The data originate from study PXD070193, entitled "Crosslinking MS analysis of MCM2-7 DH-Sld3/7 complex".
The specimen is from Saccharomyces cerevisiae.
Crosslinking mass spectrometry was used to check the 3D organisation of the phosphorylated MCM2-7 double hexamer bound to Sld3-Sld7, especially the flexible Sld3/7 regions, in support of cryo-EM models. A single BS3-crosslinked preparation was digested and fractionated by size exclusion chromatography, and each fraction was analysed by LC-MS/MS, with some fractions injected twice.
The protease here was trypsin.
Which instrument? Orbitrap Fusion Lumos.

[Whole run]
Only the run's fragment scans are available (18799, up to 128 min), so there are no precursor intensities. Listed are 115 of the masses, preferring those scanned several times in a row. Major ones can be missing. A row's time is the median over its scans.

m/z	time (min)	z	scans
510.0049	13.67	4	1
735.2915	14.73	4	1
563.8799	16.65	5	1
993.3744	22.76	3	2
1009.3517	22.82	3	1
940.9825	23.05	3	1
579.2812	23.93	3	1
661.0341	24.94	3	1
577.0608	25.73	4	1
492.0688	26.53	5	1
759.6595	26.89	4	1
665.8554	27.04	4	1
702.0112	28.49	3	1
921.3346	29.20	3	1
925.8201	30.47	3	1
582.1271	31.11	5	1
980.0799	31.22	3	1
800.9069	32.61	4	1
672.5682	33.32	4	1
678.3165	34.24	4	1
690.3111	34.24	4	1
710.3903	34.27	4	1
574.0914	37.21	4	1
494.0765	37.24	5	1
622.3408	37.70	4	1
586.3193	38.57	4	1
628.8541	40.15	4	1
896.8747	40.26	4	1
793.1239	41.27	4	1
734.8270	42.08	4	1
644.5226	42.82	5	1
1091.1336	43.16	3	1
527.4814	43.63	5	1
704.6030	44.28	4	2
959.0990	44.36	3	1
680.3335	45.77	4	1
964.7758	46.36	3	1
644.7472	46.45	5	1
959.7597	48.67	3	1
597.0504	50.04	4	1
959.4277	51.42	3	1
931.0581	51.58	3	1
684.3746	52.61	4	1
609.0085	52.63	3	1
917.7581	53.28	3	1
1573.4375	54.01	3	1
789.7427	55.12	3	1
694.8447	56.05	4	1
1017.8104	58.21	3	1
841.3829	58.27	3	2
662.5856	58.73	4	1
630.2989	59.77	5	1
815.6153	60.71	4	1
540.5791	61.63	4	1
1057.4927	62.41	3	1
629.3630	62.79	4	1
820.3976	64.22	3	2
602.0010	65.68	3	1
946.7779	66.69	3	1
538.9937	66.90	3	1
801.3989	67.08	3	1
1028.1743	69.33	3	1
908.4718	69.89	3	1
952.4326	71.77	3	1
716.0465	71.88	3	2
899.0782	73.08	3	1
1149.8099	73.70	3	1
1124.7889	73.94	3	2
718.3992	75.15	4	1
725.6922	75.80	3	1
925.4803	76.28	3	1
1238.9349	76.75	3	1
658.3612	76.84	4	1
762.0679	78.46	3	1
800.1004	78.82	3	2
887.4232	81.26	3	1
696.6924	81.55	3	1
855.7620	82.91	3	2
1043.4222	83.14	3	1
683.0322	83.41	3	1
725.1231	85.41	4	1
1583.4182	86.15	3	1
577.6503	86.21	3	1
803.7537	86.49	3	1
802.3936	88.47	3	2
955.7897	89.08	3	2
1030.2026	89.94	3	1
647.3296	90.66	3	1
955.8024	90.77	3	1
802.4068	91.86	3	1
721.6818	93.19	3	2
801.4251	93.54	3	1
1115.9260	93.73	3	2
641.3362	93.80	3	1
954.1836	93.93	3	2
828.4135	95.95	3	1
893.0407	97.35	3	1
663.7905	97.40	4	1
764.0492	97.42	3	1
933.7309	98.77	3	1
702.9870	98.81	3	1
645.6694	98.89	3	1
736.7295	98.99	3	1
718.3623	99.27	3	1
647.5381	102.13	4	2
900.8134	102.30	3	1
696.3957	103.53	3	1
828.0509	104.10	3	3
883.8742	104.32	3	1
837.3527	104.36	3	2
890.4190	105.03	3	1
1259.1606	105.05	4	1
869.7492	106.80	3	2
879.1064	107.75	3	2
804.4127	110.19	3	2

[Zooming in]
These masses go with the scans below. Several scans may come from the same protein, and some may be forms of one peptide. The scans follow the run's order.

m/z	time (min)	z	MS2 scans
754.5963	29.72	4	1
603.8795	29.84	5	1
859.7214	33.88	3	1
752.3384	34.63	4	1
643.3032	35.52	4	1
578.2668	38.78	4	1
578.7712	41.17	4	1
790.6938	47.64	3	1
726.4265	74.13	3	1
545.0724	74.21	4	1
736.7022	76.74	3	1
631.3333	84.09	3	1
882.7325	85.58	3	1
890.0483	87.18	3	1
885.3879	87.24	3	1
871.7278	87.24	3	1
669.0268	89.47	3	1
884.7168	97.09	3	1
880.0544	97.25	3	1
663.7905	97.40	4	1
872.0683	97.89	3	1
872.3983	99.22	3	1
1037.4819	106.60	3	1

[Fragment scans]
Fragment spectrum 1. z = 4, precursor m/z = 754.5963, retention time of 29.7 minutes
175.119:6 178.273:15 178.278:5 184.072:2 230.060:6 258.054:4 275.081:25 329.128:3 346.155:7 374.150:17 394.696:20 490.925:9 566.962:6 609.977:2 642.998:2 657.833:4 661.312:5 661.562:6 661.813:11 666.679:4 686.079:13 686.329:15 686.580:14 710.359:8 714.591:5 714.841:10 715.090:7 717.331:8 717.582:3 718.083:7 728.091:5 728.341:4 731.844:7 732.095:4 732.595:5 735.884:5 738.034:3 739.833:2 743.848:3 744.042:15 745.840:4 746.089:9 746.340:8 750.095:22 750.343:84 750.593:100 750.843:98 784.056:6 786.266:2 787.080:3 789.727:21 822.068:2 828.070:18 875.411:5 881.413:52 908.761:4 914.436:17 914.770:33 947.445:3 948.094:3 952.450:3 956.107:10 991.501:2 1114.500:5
Possible identities:
  C[Carbamidomethyl]NVC[Carbamidomethyl]DHTMAVEIDRGVIQEPARC[Carbamidomethyl]ER (very high)
Protein: DNA replication licensing factor MCM4 (MCM4, P30665)
Peak labels: {"y1": 175.119, "y6++": 394.696, "y11++": 657.833, "y12++": 735.884, "y12+++": 490.925, "y14+++": 566.962, "y15+++": 609.977, "y16+++": 642.998, "y17+++": 666.679, "y18+++": 710.359, "y19+++": 744.042, "y20+++": 789.727, "y21+++": 828.070, "y22+++": 881.413, "y22++++": 661.312, "y23+++": 914.436, "y23++++": 686.079, "y24+++": 952.450, "y24++++": 714.591, "b2": 275.081, "b3": 374.150, "b6": 786.266, "b19++": 1114.500, "b2-NH3": 258.054, "a3": 346.155, "parent-H2O++++": 750.095, "parent-NH3++++": 750.343, "y22++++ 13C": 661.562, "y22++++ 13C2": 661.813, "y23++++ 13C": 686.329, "y23++++ 13C2": 686.580, "y24++++ 13C": 714.841, "y24++++ 13C2": 715.090, "parent-NH3++++ 13C": 750.593, "parent-NH3++++ 13C2": 750.843, "y23+++ 13C": 914.770}

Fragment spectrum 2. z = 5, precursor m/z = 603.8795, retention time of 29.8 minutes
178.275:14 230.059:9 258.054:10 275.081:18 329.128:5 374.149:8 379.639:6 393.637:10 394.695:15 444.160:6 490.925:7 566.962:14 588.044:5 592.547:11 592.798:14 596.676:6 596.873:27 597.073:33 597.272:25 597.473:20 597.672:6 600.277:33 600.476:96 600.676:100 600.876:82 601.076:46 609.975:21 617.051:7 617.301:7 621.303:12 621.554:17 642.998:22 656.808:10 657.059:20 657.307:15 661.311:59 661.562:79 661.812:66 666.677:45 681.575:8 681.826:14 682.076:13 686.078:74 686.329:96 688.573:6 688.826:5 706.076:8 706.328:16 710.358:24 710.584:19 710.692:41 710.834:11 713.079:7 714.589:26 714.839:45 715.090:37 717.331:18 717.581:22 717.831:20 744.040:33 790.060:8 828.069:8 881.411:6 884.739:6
Same neutral mass as scan 1, at another charge and at about the same time. Shared peaks include scan 1's y14+++, y15+++, y16+++, y17+++, y18+++, y19+++, y21+++ and y22+++.
Possible identities:
  C[Carbamidomethyl]NVC[Carbamidomethyl]DHTMAVEIDRGVIQEPARC[Carbamidomethyl]ER (high)
Protein: DNA replication licensing factor MCM4 (MCM4, P30665)
Peak labels: {"y6++": 394.695, "y12+++": 490.925, "y14+++": 566.962, "y15+++": 609.975, "y16+++": 642.998, "y17+++": 666.677, "y18+++": 710.358, "y19+++": 744.040, "y21+++": 828.069, "y22+++": 881.411, "b2": 275.081, "b3": 374.149, "b6++": 393.637, "b7++": 444.160, "b2-NH3": 258.054, "parent-H2O^5": 600.277, "parent-NH3^5": 600.476, "parent-NH3^5 13C": 600.676, "parent-NH3^5 13C2": 600.876, "parent-NH3^5 13C3": 601.076, "y18+++ 13C": 710.692}

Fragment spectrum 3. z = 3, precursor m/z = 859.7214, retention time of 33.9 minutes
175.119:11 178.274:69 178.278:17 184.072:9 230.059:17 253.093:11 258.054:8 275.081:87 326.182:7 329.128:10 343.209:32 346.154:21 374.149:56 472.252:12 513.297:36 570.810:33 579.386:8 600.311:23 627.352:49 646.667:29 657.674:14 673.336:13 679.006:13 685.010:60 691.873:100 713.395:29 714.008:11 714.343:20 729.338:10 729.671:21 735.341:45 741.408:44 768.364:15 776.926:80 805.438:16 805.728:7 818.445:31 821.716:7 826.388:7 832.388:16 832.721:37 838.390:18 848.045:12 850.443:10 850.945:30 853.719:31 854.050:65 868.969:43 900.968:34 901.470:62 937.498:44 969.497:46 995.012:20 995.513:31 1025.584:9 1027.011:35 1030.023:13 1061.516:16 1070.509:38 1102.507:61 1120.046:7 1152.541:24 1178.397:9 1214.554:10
Against scan 1, this peptide measures about 438.21 Da lighter. Recurring here: scan 1's b2, b3 and y1. Moved by the same mass, divided by the ion's charge: that scan's y22+++ to 735.341 (y19+++ here), y23+++ to 768.364 (y20+++ here).
Possible identities:
  C[Carbamidomethyl]NVC[Trioxidation]DHTM[Oxidation]AVEIDRGVIQEPAR (high)
Protein: DNA replication licensing factor MCM4 (MCM4, P30665)
Peak labels: {"y1": 175.119, "y3": 343.209, "y4": 472.252, "y5": 600.311, "y6": 713.395, "y9": 1025.584, "y9++": 513.297, "y10++": 570.810, "y11++": 627.352, "y12++": 691.873, "y13++": 741.408, "y14++": 776.926, "y15++": 850.443, "y16++": 900.968, "y17++": 969.497, "y18++": 1027.011, "y19++": 1102.507, "y19+++": 735.341, "y20+++": 768.364, "b2": 275.081, "b3": 374.149, "y3-NH3": 326.182, "y15-CH4SO++": 818.445, "y16-CH4SO++": 868.969, "y17-CH4SO++": 937.498, "y18-CH4SO++": 995.012, "y19-CH4SO++": 1070.509, "b2-NH3": 258.054, "b10-NH3": 1178.397, "a3": 346.154, "parent-CH4SO+++": 838.390, "parent-H2O+++": 853.719, "parent-NH3+++": 854.050, "int DH": 253.093, "y16++ 13C": 901.470, "y18-CH4SO++ 13C": 995.513}

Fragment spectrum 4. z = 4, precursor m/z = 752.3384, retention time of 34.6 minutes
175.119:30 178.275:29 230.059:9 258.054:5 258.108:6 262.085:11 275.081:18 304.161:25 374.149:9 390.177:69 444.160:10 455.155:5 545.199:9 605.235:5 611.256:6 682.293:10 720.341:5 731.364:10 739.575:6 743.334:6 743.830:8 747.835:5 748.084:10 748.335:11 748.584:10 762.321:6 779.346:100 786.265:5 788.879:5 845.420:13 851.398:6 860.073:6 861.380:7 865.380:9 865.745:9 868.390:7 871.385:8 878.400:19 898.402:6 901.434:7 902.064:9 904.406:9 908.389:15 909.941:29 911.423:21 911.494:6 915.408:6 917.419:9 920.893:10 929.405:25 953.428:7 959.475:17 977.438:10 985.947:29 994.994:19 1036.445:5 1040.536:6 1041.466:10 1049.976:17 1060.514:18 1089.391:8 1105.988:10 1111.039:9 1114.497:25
Against scan 1, this peptide measures about 9.03 Da lighter. The peaks in common include scan 1's b2, b3, b6, b19++ and y1. Moved by the same mass, divided by the ion's charge: that scan's y6++ to 390.177, y12++ to 731.364, y22+++ to 878.400, y23+++ to 911.423.
Possible identities:
  C[Carbamidomethyl]NVC[Carbamidomethyl]DHTMAVEIDRGVIQEPARC[Trioxidation]ER (high)
Protein: DNA replication licensing factor MCM4 (MCM4, P30665)
Peak labels: {"y1": 175.119, "y2": 304.161, "y3": 455.155, "y4": 611.256, "y5": 682.293, "y6": 779.346, "y6++": 390.177, "y7": 908.389, "y8": 1036.445, "y12++": 731.364, "y13++": 788.879, "y14++": 845.420, "y15++": 909.941, "y16++": 959.475, "y17++": 994.994, "y18++": 1060.514, "y19++": 1111.039, "y22+++": 878.400, "y23+++": 911.423, "b2": 275.081, "b3": 374.149, "b6": 786.265, "b7++": 444.160, "b9": 1089.391, "b9++": 545.199, "b16++": 929.405, "b17++": 985.947, "b18++": 1049.976, "b19++": 1114.497, "b19+++": 743.334, "b22+++": 851.398, "y6-NH3": 762.321, "y15-NH3++": 901.434, "b2-NH3": 258.054, "b16-NH3++": 920.893, "b17-NH3++": 977.438, "b18-NH3++": 1041.466, "b19-NH3++": 1105.988, "parent-H2O++++": 747.835, "parent-NH3++++": 748.084, "int QE": 258.108, "int PARC[Trioxidation]E": 605.235, "parent-NH3++++ 13C": 748.335, "parent-NH3++++ 13C2": 748.584}

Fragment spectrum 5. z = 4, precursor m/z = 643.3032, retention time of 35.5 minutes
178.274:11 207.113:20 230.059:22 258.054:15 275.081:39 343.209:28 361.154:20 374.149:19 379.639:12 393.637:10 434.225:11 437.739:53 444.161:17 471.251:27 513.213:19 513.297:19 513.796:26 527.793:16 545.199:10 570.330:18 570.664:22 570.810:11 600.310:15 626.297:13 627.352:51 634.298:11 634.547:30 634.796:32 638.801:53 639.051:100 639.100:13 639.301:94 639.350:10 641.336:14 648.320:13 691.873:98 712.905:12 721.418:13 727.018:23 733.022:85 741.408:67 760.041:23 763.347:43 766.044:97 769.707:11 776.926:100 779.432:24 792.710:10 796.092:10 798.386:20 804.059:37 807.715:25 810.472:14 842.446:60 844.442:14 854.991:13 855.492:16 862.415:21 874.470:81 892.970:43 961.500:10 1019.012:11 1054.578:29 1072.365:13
Against scan 1, this peptide measures about 445.17 Da lighter. Shared peaks include scan 1's b2 and b3. Moved by the same mass, divided by the ion's charge: scan 1's y12++ to 513.297 (y9++ here), y20+++ to 641.336 (y17+++ here), y22+++ to 733.022 (y19+++ here), y23+++ to 766.044 (y20+++ here), y24+++ to 804.059 (y21+++ here).
Possible identities:
  C[Carbamidomethyl]NVC[Carbamidomethyl]DHTMAVEIDRGVIQEPAR (very high)
Protein: DNA replication licensing factor MCM4 (MCM4, P30665)
Peak labels: {"y3": 343.209, "y5": 600.310, "y9++": 513.297, "y10++": 570.810, "y11++": 627.352, "y12++": 691.873, "y13++": 741.408, "y14++": 776.926, "y15++": 842.446, "y16++": 892.970, "y17++": 961.500, "y17+++": 641.336, "y18++": 1019.012, "y19+++": 733.022, "y20+++": 766.044, "y21+++": 804.059, "b2": 275.081, "b3": 374.149, "b6++": 393.637, "b7++": 444.161, "b9++": 545.199, "b2-NH3": 258.054, "b9-NH3": 1072.365, "parent-H2O++++": 638.801, "parent-NH3++++": 639.051, "parent-NH3++++ 13C": 639.301}

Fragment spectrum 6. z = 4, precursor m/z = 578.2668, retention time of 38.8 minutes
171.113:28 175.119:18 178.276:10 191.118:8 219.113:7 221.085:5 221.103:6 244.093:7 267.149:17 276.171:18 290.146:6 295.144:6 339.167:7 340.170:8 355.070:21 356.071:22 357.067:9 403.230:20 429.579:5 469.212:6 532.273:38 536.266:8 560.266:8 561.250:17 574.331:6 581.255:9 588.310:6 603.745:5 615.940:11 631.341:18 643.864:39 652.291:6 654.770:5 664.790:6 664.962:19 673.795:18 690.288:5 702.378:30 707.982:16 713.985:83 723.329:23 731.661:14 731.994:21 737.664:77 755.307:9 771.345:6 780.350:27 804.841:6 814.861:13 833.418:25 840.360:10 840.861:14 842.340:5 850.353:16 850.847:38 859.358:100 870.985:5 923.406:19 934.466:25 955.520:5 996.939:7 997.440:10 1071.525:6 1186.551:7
Possible identities:
  VAFFKC[Carbamidomethyl]NVC[Carbamidomethyl]D[Dehydrated]H[Oxidation]TMAVEIDR (high)
Protein: DNA replication licensing factor MCM4 (MCM4, P30665)
Peak labels: {"y1": 175.119, "y2": 290.146, "y3": 403.230, "y4": 532.273, "y5": 631.341, "y6": 702.378, "y7": 833.418, "y8": 934.466, "y14++": 859.358, "y15++": 923.406, "y15+++": 615.940, "y16++": 996.939, "y16+++": 664.962, "y17+++": 713.985, "y18+++": 737.664, "b2": 171.113, "b13++": 804.841, "b14++": 840.360, "y14-H2O++": 850.353, "y14-NH3++": 850.847, "int AF-CO": 191.118, "int AF": 219.113, "int FF-CO": 267.149, "int FK": 276.171, "int FF": 295.144, "b14++ 13C": 840.861, "y16++ 13C": 997.440}

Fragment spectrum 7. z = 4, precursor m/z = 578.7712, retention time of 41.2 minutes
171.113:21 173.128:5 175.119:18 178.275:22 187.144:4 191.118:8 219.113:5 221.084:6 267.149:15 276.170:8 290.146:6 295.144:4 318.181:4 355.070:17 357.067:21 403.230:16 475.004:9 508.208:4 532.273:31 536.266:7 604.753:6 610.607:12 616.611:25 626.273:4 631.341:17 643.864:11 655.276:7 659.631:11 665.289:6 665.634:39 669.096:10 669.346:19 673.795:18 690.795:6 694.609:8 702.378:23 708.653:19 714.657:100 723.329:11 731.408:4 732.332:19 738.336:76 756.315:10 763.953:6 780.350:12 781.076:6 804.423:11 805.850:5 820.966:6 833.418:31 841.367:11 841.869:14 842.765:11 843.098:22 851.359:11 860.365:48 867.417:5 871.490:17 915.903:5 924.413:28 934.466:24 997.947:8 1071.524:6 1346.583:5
Against scan 6, this peptide measures about 2.02 Da heavier. Shared peaks include that scan's y1, y2, y3, y4, y5, y6, y7 and y8. Moved by the same mass, divided by the ion's charge: that scan's b13++ to 805.850, b14++ to 841.367, y14++ to 860.365, y15++ to 924.413, y15+++ to 616.611.
Possible identities:
  VAFFKC[Carbamidomethyl]NVC[Carbamidomethyl]DHTMAVEIDR (very high)
Protein: DNA replication licensing factor MCM4 (MCM4, P30665)
Peak labels: {"y1": 175.119, "y2": 290.146, "y3": 403.230, "y4": 532.273, "y5": 631.341, "y6": 702.378, "y7": 833.418, "y8": 934.466, "y9": 1071.524, "y9++": 536.266, "y11": 1346.583, "y11++": 673.795, "y12++": 723.329, "y13++": 780.350, "y14++": 860.365, "y15++": 924.413, "y15+++": 616.611, "y16++": 997.947, "y16+++": 665.634, "y17+++": 714.657, "y18+++": 738.336, "b2": 171.113, "b3": 318.181, "b7": 867.417, "b13++": 805.850, "b14++": 841.367, "y14-H2O++": 851.359, "y15-NH3++": 915.903, "int AF-CO": 191.118, "int AF": 219.113, "int FF-CO": 267.149, "int FK": 276.170, "int FF": 295.144, "b14++ 13C": 841.869}

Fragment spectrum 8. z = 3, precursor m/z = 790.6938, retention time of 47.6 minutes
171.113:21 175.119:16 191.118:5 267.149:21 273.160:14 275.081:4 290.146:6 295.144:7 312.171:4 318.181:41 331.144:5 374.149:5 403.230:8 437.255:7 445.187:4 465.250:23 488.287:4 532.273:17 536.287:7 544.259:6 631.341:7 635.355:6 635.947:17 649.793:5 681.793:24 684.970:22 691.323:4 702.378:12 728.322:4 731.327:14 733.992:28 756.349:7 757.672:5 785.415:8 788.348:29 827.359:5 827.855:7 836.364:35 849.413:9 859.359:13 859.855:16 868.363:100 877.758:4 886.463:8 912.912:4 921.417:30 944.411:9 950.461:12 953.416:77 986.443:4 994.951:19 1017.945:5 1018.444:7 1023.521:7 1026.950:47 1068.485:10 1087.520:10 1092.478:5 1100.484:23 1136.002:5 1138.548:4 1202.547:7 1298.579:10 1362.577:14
Compared with scan 7, the neutral mass is about 58.00 Da heavier. Recurring here: that scan's b2, b3, y1, y2, y3, y4, y5 and y6. Shifted by that mass, divided by the ion's charge: scan 7's y15++ to 953.416, y16++ to 1026.950, y16+++ to 684.970, y17+++ to 733.992, y18+++ to 757.672.
Possible identities:
  VAFFK[Acetyl]C[Carbamidomethyl]NVC[Carbamidomethyl]DHTM[Oxidation]AVEIDR (high)
Protein: DNA replication licensing factor MCM4 (MCM4, P30665)
Peak labels: {"y1": 175.119, "y2": 290.146, "y3": 403.230, "y4": 532.273, "y5": 631.341, "y6": 702.378, "y7": 849.413, "y8": 950.461, "y9": 1087.520, "y9++": 544.259, "y10": 1202.547, "y11": 1362.577, "y11++": 681.793, "y12++": 731.327, "y13++": 788.348, "y14++": 868.363, "y15++": 953.416, "y16++": 1026.950, "y16+++": 684.970, "y17++": 1100.484, "y17+++": 733.992, "y18++": 1136.002, "y18+++": 757.672, "b2": 171.113, "b3": 318.181, "b4": 465.250, "b5": 635.355, "y7-CH4SO": 785.415, "y8-CH4SO": 886.463, "y9-CH4SO": 1023.521, "y10-CH4SO": 1138.548, "y11-CH4SO": 1298.579, "y11-CH4SO++": 649.793, "y13-CH4SO++": 756.349, "y14-CH4SO++": 836.364, "y14-H2O++": 859.359, "y14-NH3++": 859.855, "y15-CH4SO++": 921.417, "y15-H2O++": 944.411, "y16-CH4SO++": 994.951, "y16-H2O++": 1017.945, "y16-NH3++": 1018.444, "y17-CH4SO++": 1068.485, "a4": 437.255, "int FF-CO": 267.149, "int C[Carbamidomethyl]N": 275.081, "int FF": 295.144, "int K[Acetyl]C[Carbamidomethyl]": 331.144, "int C[Carbamidomethyl]NV": 374.149, "int K[Acetyl]C[Carbamidomethyl]N": 445.187, "int AFFK[Acetyl]": 536.287}

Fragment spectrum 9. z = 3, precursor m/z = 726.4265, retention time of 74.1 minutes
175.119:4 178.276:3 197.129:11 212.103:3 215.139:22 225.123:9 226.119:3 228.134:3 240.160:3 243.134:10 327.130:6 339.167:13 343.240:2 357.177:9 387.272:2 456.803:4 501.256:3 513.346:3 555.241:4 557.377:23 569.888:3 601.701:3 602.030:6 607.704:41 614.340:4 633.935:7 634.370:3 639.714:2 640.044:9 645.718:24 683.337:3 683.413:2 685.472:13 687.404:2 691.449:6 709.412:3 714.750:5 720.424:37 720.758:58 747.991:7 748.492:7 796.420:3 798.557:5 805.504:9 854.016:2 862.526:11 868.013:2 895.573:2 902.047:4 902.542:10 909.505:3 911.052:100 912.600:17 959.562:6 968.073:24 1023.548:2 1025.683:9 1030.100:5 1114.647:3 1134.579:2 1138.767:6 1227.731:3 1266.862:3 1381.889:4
Possible identities:
  ELNPNDIDKLINLKGLVLR (very high)
Protein: DNA replication licensing factor MCM4 (MCM4, P30665)
Peak labels: {"y1": 175.119, "y3": 387.272, "y5": 557.377, "y6": 685.472, "y6++": 343.240, "y7": 798.557, "y8": 912.600, "y8++": 456.803, "y9": 1025.683, "y9++": 513.346, "y10": 1138.767, "y10++": 569.888, "y11": 1266.862, "y11++": 633.935, "y12": 1381.889, "y12++": 691.449, "y13++": 747.991, "y14++": 805.504, "y15++": 862.526, "y16++": 911.052, "y16+++": 607.704, "y17++": 968.073, "y17+++": 645.718, "y18+++": 683.413, "b2": 243.134, "b3": 357.177, "y8-NH3": 895.573, "y15-NH3++": 854.016, "y16-H2O++": 902.047, "y16-NH3++": 902.542, "y17-NH3++": 959.562, "b2-H2O": 225.123, "b3-H2O": 339.167, "b10-H2O": 1134.579, "a2": 215.139, "parent-H2O+++": 720.424, "parent-NH3+++": 720.758, "int NP": 212.103, "int LN": 228.134, "int PND": 327.130, "int PNDID": 555.241, "int PNDIDK": 683.337, "y13++ 13C": 748.492}

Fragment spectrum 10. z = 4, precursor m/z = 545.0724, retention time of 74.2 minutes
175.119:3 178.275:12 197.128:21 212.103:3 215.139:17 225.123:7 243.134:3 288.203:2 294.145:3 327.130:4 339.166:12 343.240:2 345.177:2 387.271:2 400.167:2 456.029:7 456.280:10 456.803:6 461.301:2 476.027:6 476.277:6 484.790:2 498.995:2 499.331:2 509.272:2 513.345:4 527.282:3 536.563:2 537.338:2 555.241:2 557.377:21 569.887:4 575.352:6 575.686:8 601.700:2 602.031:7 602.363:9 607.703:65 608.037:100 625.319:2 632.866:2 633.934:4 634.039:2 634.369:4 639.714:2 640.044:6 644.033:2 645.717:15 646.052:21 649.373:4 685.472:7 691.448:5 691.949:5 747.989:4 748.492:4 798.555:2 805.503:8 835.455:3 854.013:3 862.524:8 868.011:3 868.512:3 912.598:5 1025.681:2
Same neutral mass as scan 9, at another charge and at about the same time. Shared peaks include that scan's y10++, y11++, y12++, y13++, y14++, y15++, y16+++ and y17+++.
Possible identities:
  ELNPNDIDKLINLKGLVLR (very high)
Protein: DNA replication licensing factor MCM4 (MCM4, P30665)
Peak labels: {"y1": 175.119, "y2": 288.203, "y3": 387.271, "y5": 557.377, "y6": 685.472, "y6++": 343.240, "y7": 798.555, "y8": 912.598, "y8++": 456.803, "y9": 1025.681, "y9++": 513.345, "y10++": 569.887, "y11++": 633.934, "y12++": 691.448, "y12+++": 461.301, "y13++": 747.989, "y13+++": 498.995, "y14++": 805.503, "y14+++": 537.338, "y15++": 862.524, "y15+++": 575.352, "y16+++": 607.703, "y16++++": 456.029, "y17+++": 645.717, "b2": 243.134, "y15-NH3++": 854.013, "b2-H2O": 225.123, "b3-H2O": 339.166, "a2": 215.139, "int NP": 212.103, "int PND": 327.130, "int PNDID": 555.241, "y16++++ 13C": 456.280, "y13+++ 13C": 499.331, "y15+++ 13C": 575.686, "y16+++ 13C": 608.037, "y17+++ 13C": 646.052, "y12++ 13C": 691.949, "y13++ 13C": 748.492}

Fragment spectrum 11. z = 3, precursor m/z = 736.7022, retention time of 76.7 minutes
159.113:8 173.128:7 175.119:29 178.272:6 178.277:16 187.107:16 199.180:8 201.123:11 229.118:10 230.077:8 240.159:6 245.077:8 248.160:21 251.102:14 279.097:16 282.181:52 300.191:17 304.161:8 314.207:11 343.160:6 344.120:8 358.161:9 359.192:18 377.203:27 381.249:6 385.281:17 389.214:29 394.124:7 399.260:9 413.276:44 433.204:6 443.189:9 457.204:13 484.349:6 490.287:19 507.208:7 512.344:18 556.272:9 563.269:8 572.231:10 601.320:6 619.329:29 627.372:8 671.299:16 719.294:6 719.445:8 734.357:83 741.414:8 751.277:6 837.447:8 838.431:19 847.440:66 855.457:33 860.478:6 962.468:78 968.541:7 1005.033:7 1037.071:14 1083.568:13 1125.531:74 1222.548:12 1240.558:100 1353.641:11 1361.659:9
Possible identities:
  VSLIVDNNLDYDLDEIETK (very high)
Protein: DNA replication licensing factor MCM4 (MCM4, P30665)
Peak labels: {"y2": 248.160, "y3": 377.203, "y4": 490.287, "y5": 619.329, "y6": 734.357, "y7": 847.440, "y8": 962.468, "y9": 1125.531, "y9++": 563.269, "y10": 1240.558, "y11": 1353.641, "b2": 187.107, "b3": 300.191, "b4": 413.276, "b5": 512.344, "b6": 627.372, "b7": 741.414, "b8": 855.457, "b9": 968.541, "b10": 1083.568, "b12": 1361.659, "y3-H2O": 359.192, "y5-H2O": 601.320, "y10-H2O": 1222.548, "b3-H2O": 282.181, "b8-H2O": 837.447, "b8-NH3": 838.431, "a2": 159.113, "a4": 385.281, "a5": 484.349, "int SL-CO": 173.128, "int SL": 201.123, "int LD": 229.118, "int DN": 230.077, "int DE": 245.077, "int DY-CO": 251.102, "int DY": 279.097, "int SLI": 314.207, "int NLD": 343.160, "int DNN": 344.120, "int LDE": 358.161, "int DYD": 394.124, "int VDNN": 443.189, "int DNNL": 457.204, "int LDYD": 507.208}

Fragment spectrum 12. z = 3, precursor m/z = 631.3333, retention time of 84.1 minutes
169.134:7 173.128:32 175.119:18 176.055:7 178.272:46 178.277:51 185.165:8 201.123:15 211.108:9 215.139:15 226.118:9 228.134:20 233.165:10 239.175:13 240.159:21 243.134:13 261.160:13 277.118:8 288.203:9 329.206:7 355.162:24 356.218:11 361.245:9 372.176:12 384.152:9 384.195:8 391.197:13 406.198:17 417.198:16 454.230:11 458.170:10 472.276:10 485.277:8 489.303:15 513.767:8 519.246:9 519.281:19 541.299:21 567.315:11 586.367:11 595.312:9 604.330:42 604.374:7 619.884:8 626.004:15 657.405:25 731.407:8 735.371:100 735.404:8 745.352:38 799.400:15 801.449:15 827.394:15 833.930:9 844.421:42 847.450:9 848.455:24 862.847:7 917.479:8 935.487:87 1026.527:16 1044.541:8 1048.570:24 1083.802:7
Possible identities:
  LNYPQEVISIMDQTIK (very high)
Protein: DNA replication licensing factor MCM4 (MCM4, P30665)
Peak labels: {"y3": 361.245, "y4": 489.303, "y5": 604.330, "y6": 735.371, "y7": 848.455, "y8": 935.487, "y9": 1048.570, "b2": 228.134, "b3": 391.197, "b6": 745.352, "b7": 844.421, "b9": 1044.541, "y4-NH3": 472.276, "y8-H2O": 917.479, "b2-NH3": 211.108, "b7-NH3": 827.394, "b9-H2O": 1026.527, "int IS-CO": 173.128, "int IS": 201.123, "int TI": 215.139, "int PQ": 226.118, "int PQE": 355.162, "int PQEV": 454.230, "int PQEVI": 567.315}

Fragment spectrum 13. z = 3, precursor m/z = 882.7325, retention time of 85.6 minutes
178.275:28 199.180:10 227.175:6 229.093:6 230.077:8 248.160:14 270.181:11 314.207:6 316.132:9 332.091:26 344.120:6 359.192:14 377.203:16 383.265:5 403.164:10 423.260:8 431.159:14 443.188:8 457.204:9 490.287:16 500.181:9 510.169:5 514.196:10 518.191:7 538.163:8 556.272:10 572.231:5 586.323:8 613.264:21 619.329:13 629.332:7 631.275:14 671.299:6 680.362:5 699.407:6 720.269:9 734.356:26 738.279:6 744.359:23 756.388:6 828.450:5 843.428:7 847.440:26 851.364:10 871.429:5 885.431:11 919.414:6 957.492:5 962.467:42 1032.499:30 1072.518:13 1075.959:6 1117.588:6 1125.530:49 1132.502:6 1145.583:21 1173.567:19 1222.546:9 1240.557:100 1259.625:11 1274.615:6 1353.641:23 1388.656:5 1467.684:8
Compared with scan 11, this peptide measures about 438.09 Da heavier. Shared peaks include scan 11's y4, y5, y6, y7, y8, y9, y10 and y11. Moved by the same mass: scan 11's b3 to 738.279 (b6 here), b4 to 851.364 (b7 here).
Possible identities:
  DC[Carbamidomethyl]M[Dioxidation]VSLIVDNNLDYDLDEIETK (high)
Protein: DNA replication licensing factor MCM4 (MCM4, P30665)
Peak labels: {"y2": 248.160, "y3": 377.203, "y4": 490.287, "y5": 619.329, "y6": 734.356, "y7": 847.440, "y8": 962.467, "y9": 1125.530, "y10": 1240.557, "y11": 1353.641, "y12": 1467.684, "b4": 538.163, "b6": 738.279, "b7": 851.364, "y3-H2O": 359.192, "y10-H2O": 1222.546, "b6-H2O": 720.269, "a4": 510.169, "int LI-CO": 199.180, "int LI": 227.175, "int NN": 229.093, "int DN": 230.077, "int SLI": 314.207, "int DNN": 344.120, "int VDNN": 443.188, "int DNNL": 457.204}

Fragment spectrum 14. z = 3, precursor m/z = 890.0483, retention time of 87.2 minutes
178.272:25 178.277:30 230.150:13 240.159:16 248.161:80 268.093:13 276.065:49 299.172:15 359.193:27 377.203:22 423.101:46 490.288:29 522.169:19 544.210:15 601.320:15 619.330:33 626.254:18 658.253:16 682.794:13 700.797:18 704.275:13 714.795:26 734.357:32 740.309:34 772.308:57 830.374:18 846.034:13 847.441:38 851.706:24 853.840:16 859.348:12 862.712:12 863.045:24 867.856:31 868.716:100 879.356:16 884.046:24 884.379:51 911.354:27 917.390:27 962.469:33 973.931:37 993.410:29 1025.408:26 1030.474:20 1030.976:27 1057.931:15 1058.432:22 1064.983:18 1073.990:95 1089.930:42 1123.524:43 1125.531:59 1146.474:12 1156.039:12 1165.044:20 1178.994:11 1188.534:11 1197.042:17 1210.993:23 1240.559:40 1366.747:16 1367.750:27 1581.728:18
Relative to scan 13, the neutral mass is about 21.95 Da heavier. Recurring here: scan 13's y3, y4, y5, y6, y7, y8, y9 and y10.
Possible identities:
  DC[Carbamidomethyl]M[Oxidation]VSLIVDNNLDYDLDEIETK, carrying a calcium ion in place of two protons (+37.947 Da) at an undetermined site (high)
Protein: DNA replication licensing factor MCM4 (MCM4, P30665)
Peak labels: {"y2": 248.161, "y3": 377.203, "y4": 490.288, "y5": 619.330, "y6": 734.357, "y7": 847.441, "y8": 962.469, "y9": 1125.531, "y10": 1240.559, "y13": 1581.728, "y14++": 867.856, "y15++": 917.390, "y16++": 973.931, "y17++": 1030.474, "y18++": 1073.990, "y19++": 1123.524, "y20++": 1197.042, "y21+++": 851.706, "b2": 276.065, "b3": 423.101, "b4": 522.169, "y2-H2O": 230.150, "y3-H2O": 359.193, "y5-H2O": 601.320, "y14-NH3++": 859.348, "y18-H2O++": 1064.983, "y20-CH4SO++": 1165.044, "y20-NH3++": 1188.534, "b6-H2O": 704.275, "parent-CH4SO+++": 868.716, "parent-H2O+++": 884.046, "parent-NH3+++": 884.379, "y17++ 13C": 1030.976}

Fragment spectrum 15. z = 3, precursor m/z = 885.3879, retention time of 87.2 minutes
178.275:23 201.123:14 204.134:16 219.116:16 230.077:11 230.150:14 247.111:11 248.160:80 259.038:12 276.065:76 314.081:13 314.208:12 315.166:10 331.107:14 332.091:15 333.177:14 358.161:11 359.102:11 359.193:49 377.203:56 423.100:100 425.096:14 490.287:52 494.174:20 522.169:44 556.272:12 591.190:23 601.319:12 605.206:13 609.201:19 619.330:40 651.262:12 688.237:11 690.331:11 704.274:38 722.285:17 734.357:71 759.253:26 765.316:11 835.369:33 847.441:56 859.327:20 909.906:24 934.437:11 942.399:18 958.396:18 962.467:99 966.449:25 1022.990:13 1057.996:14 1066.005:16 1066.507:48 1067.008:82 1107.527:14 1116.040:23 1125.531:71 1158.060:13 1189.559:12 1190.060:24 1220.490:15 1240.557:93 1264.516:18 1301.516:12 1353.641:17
Relative to scan 14, the neutral mass is about 13.98 Da lighter. Shared peaks include that scan's y3, y4, y5, y6, y7, y8, y9 and y10.
Possible identities:
  DC[Carbamidomethyl]M[Oxidation]VSLIVDNNLDYDLDEIETK and an aluminium ion in place of three protons (+23.958 Da), position not fixed by the fragments (high)
Protein: DNA replication licensing factor MCM4 (MCM4, P30665)
Peak labels: {"y2": 248.160, "y3": 377.203, "y4": 490.287, "y5": 619.330, "y6": 734.357, "y7": 847.441, "y8": 962.467, "y9": 1125.531, "y10": 1240.557, "y11": 1353.641, "b2": 276.065, "b3": 423.100, "b4": 522.169, "b5": 609.201, "b6": 722.285, "b7": 835.369, "b8": 934.437, "b11": 1301.516, "y2-H2O": 230.150, "y3-H2O": 359.193, "y5-H2O": 601.319, "y9-H2O": 1107.527, "y18-H2O++": 1057.996, "b3-CH4SO": 359.102, "b5-H2O": 591.190, "b6-H2O": 704.274, "a4": 494.174, "int SL": 201.123, "int M[Oxidation]V-CO": 219.116, "int M[Oxidation]V": 247.111, "int SLI": 314.208, "int LDE": 358.161}

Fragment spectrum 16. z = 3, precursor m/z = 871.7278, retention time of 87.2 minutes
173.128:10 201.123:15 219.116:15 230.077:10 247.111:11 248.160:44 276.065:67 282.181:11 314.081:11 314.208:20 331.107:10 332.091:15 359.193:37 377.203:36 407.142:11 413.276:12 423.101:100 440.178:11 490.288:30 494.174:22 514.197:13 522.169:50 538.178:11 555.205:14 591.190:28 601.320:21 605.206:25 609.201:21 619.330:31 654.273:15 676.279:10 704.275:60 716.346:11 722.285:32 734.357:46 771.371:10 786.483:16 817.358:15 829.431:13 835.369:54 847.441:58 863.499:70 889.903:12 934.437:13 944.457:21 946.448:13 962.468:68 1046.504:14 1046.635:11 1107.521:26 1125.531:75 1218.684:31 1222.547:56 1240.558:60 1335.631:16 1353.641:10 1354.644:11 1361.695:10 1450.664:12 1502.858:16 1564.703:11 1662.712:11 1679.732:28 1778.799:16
Possible identities:
  DC[Carbamidomethyl]M[Oxidation]VSLIVDNN[Ammonia-loss]LDYDLDEIETK (low)
  DC[Carbamidomethyl]M[Oxidation]VSLIVDN[Ammonia-loss]NLDYDLDEIETK (very low)
Positional isomers that this scan does not fully resolve.
Protein: DNA replication licensing factor MCM4 (MCM4, P30665), if the peptide is right
Peak labels (top candidate): {"y2": 248.160, "y3": 377.203, "y4": 490.288, "y5": 619.330, "y6": 734.357, "y7": 847.441, "y8": 962.468, "y9": 1125.531, "y10": 1240.558, "y11": 1353.641, "y12": 1450.664, "y13": 1564.703, "y14": 1679.732, "y15": 1778.799, "y15++": 889.903, "y16++": 946.448, "y18++": 1046.504, "b2": 276.065, "b3": 423.101, "b4": 522.169, "b5": 609.201, "b6": 722.285, "b7": 835.369, "b8": 934.437, "y3-H2O": 359.193, "y5-H2O": 601.320, "y6-H2O": 716.346, "y7-H2O": 829.431, "y8-H2O": 944.457, "y9-H2O": 1107.521, "y10-H2O": 1222.547, "y11-H2O": 1335.631, "y14-NH3": 1662.712, "b5-H2O": 591.190, "b6-H2O": 704.275, "b7-CH4SO": 771.371, "b7-H2O": 817.358, "a4": 494.174, "int SL-CO": 173.128, "int SL": 201.123, "int M[Oxidation]V-CO": 219.116, "int DN": 230.077, "int M[Oxidation]V": 247.111, "int SLI": 314.208, "int C[Carbamidomethyl]M[Oxidation]V": 407.142, "int VSLI": 413.276, "int DNN[Ammonia-loss]L": 440.178, "y11 13C": 1354.644}

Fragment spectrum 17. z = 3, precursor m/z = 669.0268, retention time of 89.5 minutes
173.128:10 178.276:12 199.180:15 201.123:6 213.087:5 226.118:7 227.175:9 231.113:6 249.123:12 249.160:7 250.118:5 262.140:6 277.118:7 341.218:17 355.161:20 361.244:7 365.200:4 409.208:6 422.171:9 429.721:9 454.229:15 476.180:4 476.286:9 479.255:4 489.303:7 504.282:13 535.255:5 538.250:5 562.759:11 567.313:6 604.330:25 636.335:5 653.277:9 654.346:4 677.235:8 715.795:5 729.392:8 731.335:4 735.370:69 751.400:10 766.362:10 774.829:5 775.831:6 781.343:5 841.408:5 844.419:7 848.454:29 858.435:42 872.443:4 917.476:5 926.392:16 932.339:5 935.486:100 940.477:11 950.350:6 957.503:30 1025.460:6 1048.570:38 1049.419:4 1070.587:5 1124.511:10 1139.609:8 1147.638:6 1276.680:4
Against scan 12, this peptide measures about 113.08 Da heavier. Shared peaks include scan 12's y3, y4, y5, y6, y7, y8 and y9. Moved by the same mass: scan 12's b2 to 341.218 (b3 here), b3 to 504.282 (b4 here), b6 to 858.435 (b7 here), b7 to 957.503 (b8 here).
Possible identities:
  LLNYPQEVISIMDQTIK (very high)
Protein: DNA replication licensing factor MCM4 (MCM4, P30665)
Peak labels: {"y3": 361.244, "y4": 489.303, "y5": 604.330, "y6": 735.370, "y7": 848.454, "y8": 935.486, "y9": 1048.570, "y10": 1147.638, "y11": 1276.680, "y13++": 751.400, "b2": 227.175, "b3": 341.218, "b4": 504.282, "b6": 729.392, "b7": 858.435, "b8": 957.503, "b9": 1070.587, "y8-H2O": 917.476, "b7-NH3": 841.408, "b8-NH3": 940.477, "b10-H2O": 1139.609, "a2": 199.180, "a4": 476.286, "int IS-CO": 173.128, "int IS": 201.123, "int PQ": 226.118, "int PQE": 355.161, "int PQEV": 454.229, "int MDQT": 476.180, "int PQEVI": 567.313, "int PQEVIS": 654.346}

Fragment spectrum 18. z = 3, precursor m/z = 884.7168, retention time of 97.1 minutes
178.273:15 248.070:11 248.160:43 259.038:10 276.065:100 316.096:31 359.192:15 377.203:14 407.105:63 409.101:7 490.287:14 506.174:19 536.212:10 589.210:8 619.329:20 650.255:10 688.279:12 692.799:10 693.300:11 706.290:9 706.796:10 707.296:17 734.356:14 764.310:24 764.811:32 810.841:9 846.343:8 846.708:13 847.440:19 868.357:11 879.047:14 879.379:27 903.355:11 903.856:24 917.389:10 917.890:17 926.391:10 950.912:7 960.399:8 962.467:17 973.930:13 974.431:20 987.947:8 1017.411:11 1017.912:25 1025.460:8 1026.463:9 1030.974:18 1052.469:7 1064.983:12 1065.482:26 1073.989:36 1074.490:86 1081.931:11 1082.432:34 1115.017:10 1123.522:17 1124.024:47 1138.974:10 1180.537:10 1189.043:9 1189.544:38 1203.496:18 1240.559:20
Relative to scan 14, the neutral mass is about 15.99 Da lighter. Shared peaks include that scan's y6, y7, y8, y10, y15++, y16++, y18++ and y19++. Shifted by that mass, divided by the ion's charge: scan 14's b3 to 407.105, b4 to 506.174, y20++ to 1189.043.
Possible identities:
  DC[Carbamidomethyl]MVSLIVDNNLDYDLDEIETK with a calcium ion in place of two protons (+37.947 Da); the site is not settled (high)
Protein: DNA replication licensing factor MCM4 (MCM4, P30665)
Peak labels: {"y2": 248.160, "y3": 377.203, "y4": 490.287, "y5": 619.329, "y6": 734.356, "y7": 847.440, "y8": 962.467, "y10": 1240.559, "y15++": 917.389, "y16++": 973.930, "y18++": 1073.989, "y19++": 1123.522, "y20++": 1189.043, "b2": 276.065, "b3": 407.105, "b4": 506.174, "b6": 706.290, "y3-H2O": 359.192, "y18-H2O++": 1064.983, "y18-NH3++": 1065.482, "y19-NH3++": 1115.017, "y20-NH3++": 1180.537, "b6-H2O": 688.279, "a2": 248.070, "parent-NH3+++": 879.047, "parent-NH3+++ 13C": 879.379, "y15++ 13C": 917.890, "y16++ 13C": 974.431, "y18++ 13C": 1074.490}

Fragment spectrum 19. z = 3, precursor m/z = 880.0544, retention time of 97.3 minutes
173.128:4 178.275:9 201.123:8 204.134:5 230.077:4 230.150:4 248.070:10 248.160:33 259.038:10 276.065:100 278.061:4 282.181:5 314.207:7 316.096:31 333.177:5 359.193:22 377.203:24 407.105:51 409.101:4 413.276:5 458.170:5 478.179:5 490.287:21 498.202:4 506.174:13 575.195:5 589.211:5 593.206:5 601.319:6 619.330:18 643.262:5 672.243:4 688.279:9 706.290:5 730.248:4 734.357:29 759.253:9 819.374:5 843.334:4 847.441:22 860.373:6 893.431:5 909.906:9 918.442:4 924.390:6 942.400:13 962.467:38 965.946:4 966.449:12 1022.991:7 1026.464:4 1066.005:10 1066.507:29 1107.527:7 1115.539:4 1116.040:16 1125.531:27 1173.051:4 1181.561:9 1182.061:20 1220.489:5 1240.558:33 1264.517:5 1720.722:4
Compared with scan 15, this peptide measures about 16.00 Da lighter. Shared peaks include scan 15's y3, y4, y5, y6, y7, y8, y9 and y10. Shifted by that mass: scan 15's b3 to 407.105, b4 to 506.174, b5 to 593.206, b6 to 706.290, b7 to 819.374.
Possible identities:
  DC[Carbamidomethyl]MVSLIVDNNLDYDLDEIETK + an aluminium ion in place of three protons (+23.958 Da) (site open) (high)
Protein: DNA replication licensing factor MCM4 (MCM4, P30665)
Peak labels: {"y2": 248.160, "y3": 377.203, "y4": 490.287, "y5": 619.330, "y6": 734.357, "y7": 847.441, "y8": 962.467, "y9": 1125.531, "y10": 1240.558, "y14": 1720.722, "b2": 276.065, "b3": 407.105, "b4": 506.174, "b5": 593.206, "b6": 706.290, "b7": 819.374, "b8": 918.442, "y2-H2O": 230.150, "y3-H2O": 359.193, "y5-H2O": 601.319, "y9-H2O": 1107.527, "y20-H2O++": 1173.051, "b5-H2O": 575.195, "b6-H2O": 688.279, "a2": 248.070, "a4": 478.179, "int SL-CO": 173.128, "int SL": 201.123, "int SLI": 314.207, "int VSLI": 413.276}

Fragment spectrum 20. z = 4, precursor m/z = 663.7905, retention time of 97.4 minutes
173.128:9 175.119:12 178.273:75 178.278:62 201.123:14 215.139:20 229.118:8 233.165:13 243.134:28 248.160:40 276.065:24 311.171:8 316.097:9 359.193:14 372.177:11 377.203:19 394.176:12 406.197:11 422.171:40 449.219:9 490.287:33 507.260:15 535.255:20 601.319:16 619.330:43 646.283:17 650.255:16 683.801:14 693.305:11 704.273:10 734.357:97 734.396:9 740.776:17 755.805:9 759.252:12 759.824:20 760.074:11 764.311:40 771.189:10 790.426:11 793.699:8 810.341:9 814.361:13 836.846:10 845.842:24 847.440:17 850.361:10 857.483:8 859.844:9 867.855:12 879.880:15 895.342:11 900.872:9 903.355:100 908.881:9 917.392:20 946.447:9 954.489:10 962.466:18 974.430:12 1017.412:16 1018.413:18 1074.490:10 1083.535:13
Possible identities:
  DC[Carbamidomethyl]MVSLIVDNNLDYDLDEIETK plus a calcium ion in place of two protons (+37.947 Da), site not determined (low)
Protein: DNA replication licensing factor MCM4 (MCM4, P30665), if the peptide is right
Peak labels: {"y2": 248.160, "y3": 377.203, "y4": 490.287, "y5": 619.330, "y6": 734.357, "y7": 847.440, "y8": 962.466, "y14++": 867.855, "y15++": 917.392, "b2": 276.065, "y3-H2O": 359.193, "y5-H2O": 601.319, "y15-NH3++": 908.881, "int EIE": 372.177}

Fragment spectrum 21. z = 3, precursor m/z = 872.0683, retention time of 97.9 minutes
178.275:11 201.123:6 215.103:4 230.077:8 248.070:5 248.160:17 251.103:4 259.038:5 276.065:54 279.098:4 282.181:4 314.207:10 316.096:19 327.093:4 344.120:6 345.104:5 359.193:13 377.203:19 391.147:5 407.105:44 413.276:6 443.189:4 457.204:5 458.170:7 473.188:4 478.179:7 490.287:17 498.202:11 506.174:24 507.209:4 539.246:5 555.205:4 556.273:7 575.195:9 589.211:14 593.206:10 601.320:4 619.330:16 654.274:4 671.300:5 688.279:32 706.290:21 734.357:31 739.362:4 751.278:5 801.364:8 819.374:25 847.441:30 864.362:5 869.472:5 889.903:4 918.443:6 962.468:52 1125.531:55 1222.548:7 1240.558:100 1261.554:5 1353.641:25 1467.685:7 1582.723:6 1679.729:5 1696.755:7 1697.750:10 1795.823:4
Compared with scan 19, this peptide measures about 23.96 Da lighter. Shared peaks include that scan's y3, y4, y5, y6, y7, y8, y9 and y10. Shifted by that mass: scan 19's y14 to 1696.755.
Possible identities:
  DC[Carbamidomethyl]MVSLIVDNNLDYDLDEIETK (very high)
Protein: DNA replication licensing factor MCM4 (MCM4, P30665)
Peak labels: {"y2": 248.160, "y3": 377.203, "y4": 490.287, "y5": 619.330, "y6": 734.357, "y7": 847.441, "y8": 962.468, "y9": 1125.531, "y10": 1240.558, "y11": 1353.641, "y12": 1467.685, "y14": 1696.755, "y15": 1795.823, "b2": 276.065, "b3": 407.105, "b4": 506.174, "b5": 593.206, "b6": 706.290, "b7": 819.374, "b8": 918.443, "b11": 1261.554, "y3-H2O": 359.193, "y5-H2O": 601.320, "y10-H2O": 1222.548, "y14-NH3": 1679.729, "y15-NH3++": 889.903, "b5-H2O": 575.195, "b6-H2O": 688.279, "b7-H2O": 801.364, "a2": 248.070, "a4": 478.179, "int SL": 201.123, "int VD": 215.103, "int DN": 230.077, "int DY-CO": 251.103, "int DY": 279.098, "int SLI": 314.207, "int DNN": 344.120, "int C[Carbamidomethyl]MV": 391.147, "int VSLI": 413.276, "int VDNN": 443.189, "int DNNL": 457.204, "int DLDE": 473.188, "int LDYD": 507.209, "y14 13C": 1697.750}

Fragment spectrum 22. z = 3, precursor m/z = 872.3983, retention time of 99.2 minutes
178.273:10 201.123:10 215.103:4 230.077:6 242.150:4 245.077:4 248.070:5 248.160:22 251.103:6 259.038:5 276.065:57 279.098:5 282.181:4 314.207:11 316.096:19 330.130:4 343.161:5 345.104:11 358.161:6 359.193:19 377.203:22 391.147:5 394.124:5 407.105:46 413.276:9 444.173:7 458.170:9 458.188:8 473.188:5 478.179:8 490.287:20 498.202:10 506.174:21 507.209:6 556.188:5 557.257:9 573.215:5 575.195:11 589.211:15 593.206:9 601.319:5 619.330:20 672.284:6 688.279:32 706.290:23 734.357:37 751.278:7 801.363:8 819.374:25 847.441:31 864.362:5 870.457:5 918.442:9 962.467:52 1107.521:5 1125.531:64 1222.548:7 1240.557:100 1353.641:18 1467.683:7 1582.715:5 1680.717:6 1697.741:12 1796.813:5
Compared with scan 21, this peptide measures about 0.99 Da heavier. Recurring here: that scan's y5, y6, y7, y8, y9, y10, y11 and y12. Moved by the same mass: scan 21's y14 to 1697.741, y15 to 1796.813.
Possible identities:
  DC[Carbamidomethyl]MVSLIVDN[Deamidated]NLDYDLDEIETK (moderate)
  DC[Carbamidomethyl]MVSLIVDNN[Deamidated]LDYDLDEIETK (very low)
Positional isomers that this scan does not fully resolve.
Protein: DNA replication licensing factor MCM4 (MCM4, P30665)
Peak labels (top candidate): {"y2": 248.160, "y3": 377.203, "y4": 490.287, "y5": 619.330, "y6": 734.357, "y7": 847.441, "y8": 962.467, "y9": 1125.531, "y10": 1240.557, "y11": 1353.641, "y12": 1467.683, "y13": 1582.715, "y14": 1697.741, "y15": 1796.813, "b2": 276.065, "b3": 407.105, "b4": 506.174, "b5": 593.206, "b6": 706.290, "b7": 819.374, "b8": 918.442, "y3-H2O": 359.193, "y5-H2O": 601.319, "y9-H2O": 1107.521, "y10-H2O": 1222.548, "y14-NH3": 1680.717, "b5-H2O": 575.195, "b6-H2O": 688.279, "b7-H2O": 801.363, "a2": 248.070, "a4": 478.179, "int SL": 201.123, "int VD": 215.103, "int N[Deamidated]N": 230.077, "int DE": 245.077, "int DY-CO": 251.103, "int DY": 279.098, "int SLI": 314.207, "int VDN[Deamidated]": 330.130, "int N[Deamidated]NL": 343.161, "int DN[Deamidated]N": 345.104, "int LDE": 358.161, "int C[Carbamidomethyl]MV": 391.147, "int DYD": 394.124, "int VSLI": 413.276, "int VDN[Deamidated]N": 444.173, "int DN[Deamidated]NL": 458.188, "int DLDE": 473.188, "int LDYD": 507.209}

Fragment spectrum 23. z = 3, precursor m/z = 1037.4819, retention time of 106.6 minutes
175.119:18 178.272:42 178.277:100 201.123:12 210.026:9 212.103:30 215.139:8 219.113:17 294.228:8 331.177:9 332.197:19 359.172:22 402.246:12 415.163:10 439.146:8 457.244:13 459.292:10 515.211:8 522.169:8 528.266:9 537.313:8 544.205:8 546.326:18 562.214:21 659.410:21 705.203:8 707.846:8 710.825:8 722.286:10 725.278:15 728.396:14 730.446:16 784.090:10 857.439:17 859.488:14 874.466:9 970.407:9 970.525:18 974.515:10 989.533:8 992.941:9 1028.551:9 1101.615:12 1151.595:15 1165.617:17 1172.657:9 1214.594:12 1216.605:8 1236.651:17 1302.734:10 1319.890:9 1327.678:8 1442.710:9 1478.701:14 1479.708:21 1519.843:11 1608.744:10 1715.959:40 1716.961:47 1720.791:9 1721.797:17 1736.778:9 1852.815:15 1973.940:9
Possible identities:
  DC[Carbamidomethyl]M[Oxidation]VSLIVDNNLDYDLDEIETK[Acetyl]FYK (very low)
  DC[Carbamidomethyl]M[Oxidation]VSLIVDNNLDYDLDEIETKFYK[Acetyl] (very low)
Positional isomers that this scan does not fully resolve.
Protein: DNA replication licensing factor MCM4 (MCM4, P30665), if the peptide is right
Peak labels (top candidate): {"y3": 457.244, "y5": 728.396, "y6": 857.439, "y7": 970.525, "y9": 1214.594, "y10": 1327.678, "y11": 1442.710, "y13": 1720.791, "b4": 522.169, "b6": 722.286, "y13 13C": 1721.797}

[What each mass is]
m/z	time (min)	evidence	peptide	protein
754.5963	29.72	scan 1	C[Carbamidomethyl]NVC[Carbamidomethyl]DHTMAVEIDRGVIQEPARC[Carbamidomethyl]ER	MCM4
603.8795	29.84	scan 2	C[Carbamidomethyl]NVC[Carbamidomethyl]DHTMAVEIDRGVIQEPARC[Carbamidomethyl]ER	MCM4
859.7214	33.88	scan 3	C[Carbamidomethyl]NVC[Trioxidation]DHTM[Oxidation]AVEIDRGVIQEPAR	MCM4
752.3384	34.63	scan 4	C[Carbamidomethyl]NVC[Carbamidomethyl]DHTMAVEIDRGVIQEPARC[Trioxidation]ER	MCM4
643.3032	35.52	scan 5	C[Carbamidomethyl]NVC[Carbamidomethyl]DHTMAVEIDRGVIQEPAR	MCM4
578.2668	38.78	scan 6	VAFFKC[Carbamidomethyl]NVC[Carbamidomethyl]D[Dehydrated]H[Oxidation]TMAVEIDR	MCM4
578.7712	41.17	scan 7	VAFFKC[Carbamidomethyl]NVC[Carbamidomethyl]DHTMAVEIDR	MCM4
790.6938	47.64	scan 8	VAFFK[Acetyl]C[Carbamidomethyl]NVC[Carbamidomethyl]DHTM[Oxidation]AVEIDR	MCM4
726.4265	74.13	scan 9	ELNPNDIDKLINLKGLVLR	MCM4
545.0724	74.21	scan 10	ELNPNDIDKLINLKGLVLR	MCM4
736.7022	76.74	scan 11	VSLIVDNNLDYDLDEIETK	MCM4
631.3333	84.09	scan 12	LNYPQEVISIMDQTIK	MCM4
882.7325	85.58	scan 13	DC[Carbamidomethyl]M[Dioxidation]VSLIVDNNLDYDLDEIETK	MCM4
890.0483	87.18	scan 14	DC[Carbamidomethyl]M[Oxidation]VSLIVDNNLDYDLDEIETK plus a calcium ion in place of two protons (+37.947 Da), site not determined	MCM4
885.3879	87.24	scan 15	DC[Carbamidomethyl]M[Oxidation]VSLIVDNNLDYDLDEIETK plus an aluminium ion in place of three protons (+23.958 Da), site not determined	MCM4
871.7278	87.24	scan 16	DC[Carbamidomethyl]M[Oxidation]VSLIVDNN[Ammonia-loss]LDYDLDEIETK (only a guess)	MCM4, if the peptide is right
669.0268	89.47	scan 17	LLNYPQEVISIMDQTIK	MCM4
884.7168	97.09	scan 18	DC[Carbamidomethyl]MVSLIVDNNLDYDLDEIETK plus a calcium ion in place of two protons (+37.947 Da), site not determined	MCM4
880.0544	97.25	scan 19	DC[Carbamidomethyl]MVSLIVDNNLDYDLDEIETK with an aluminium ion in place of three protons (+23.958 Da) (unlocalised)	MCM4
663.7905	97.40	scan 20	DC[Carbamidomethyl]MVSLIVDNNLDYDLDEIETK with a calcium ion in place of two protons (+37.947 Da); the site is not settled (only a guess)	MCM4, if the peptide is right
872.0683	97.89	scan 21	DC[Carbamidomethyl]MVSLIVDNNLDYDLDEIETK	MCM4
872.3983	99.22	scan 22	DC[Carbamidomethyl]MVSLIVDN[Deamidated]NLDYDLDEIETK (site uncertain)	MCM4
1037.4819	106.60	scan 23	DC[Carbamidomethyl]M[Oxidation]VSLIVDNNLDYDLDEIETK[Acetyl]FYK (only a guess)	MCM4, if the peptide is right

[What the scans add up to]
- Scans 1, 2, 3, 4, 5, 6, 7, 8, 9, 10, 11, 12, 13, 14, 15, 17, 18, 19, 21 and 22: 8 peptides of DNA replication licensing factor MCM4 (MCM4, P30665). These scans cover residues 261-299, 316-334 and 344-373 of its 933 residues. Scans 16, 20 and 23 may belong here too.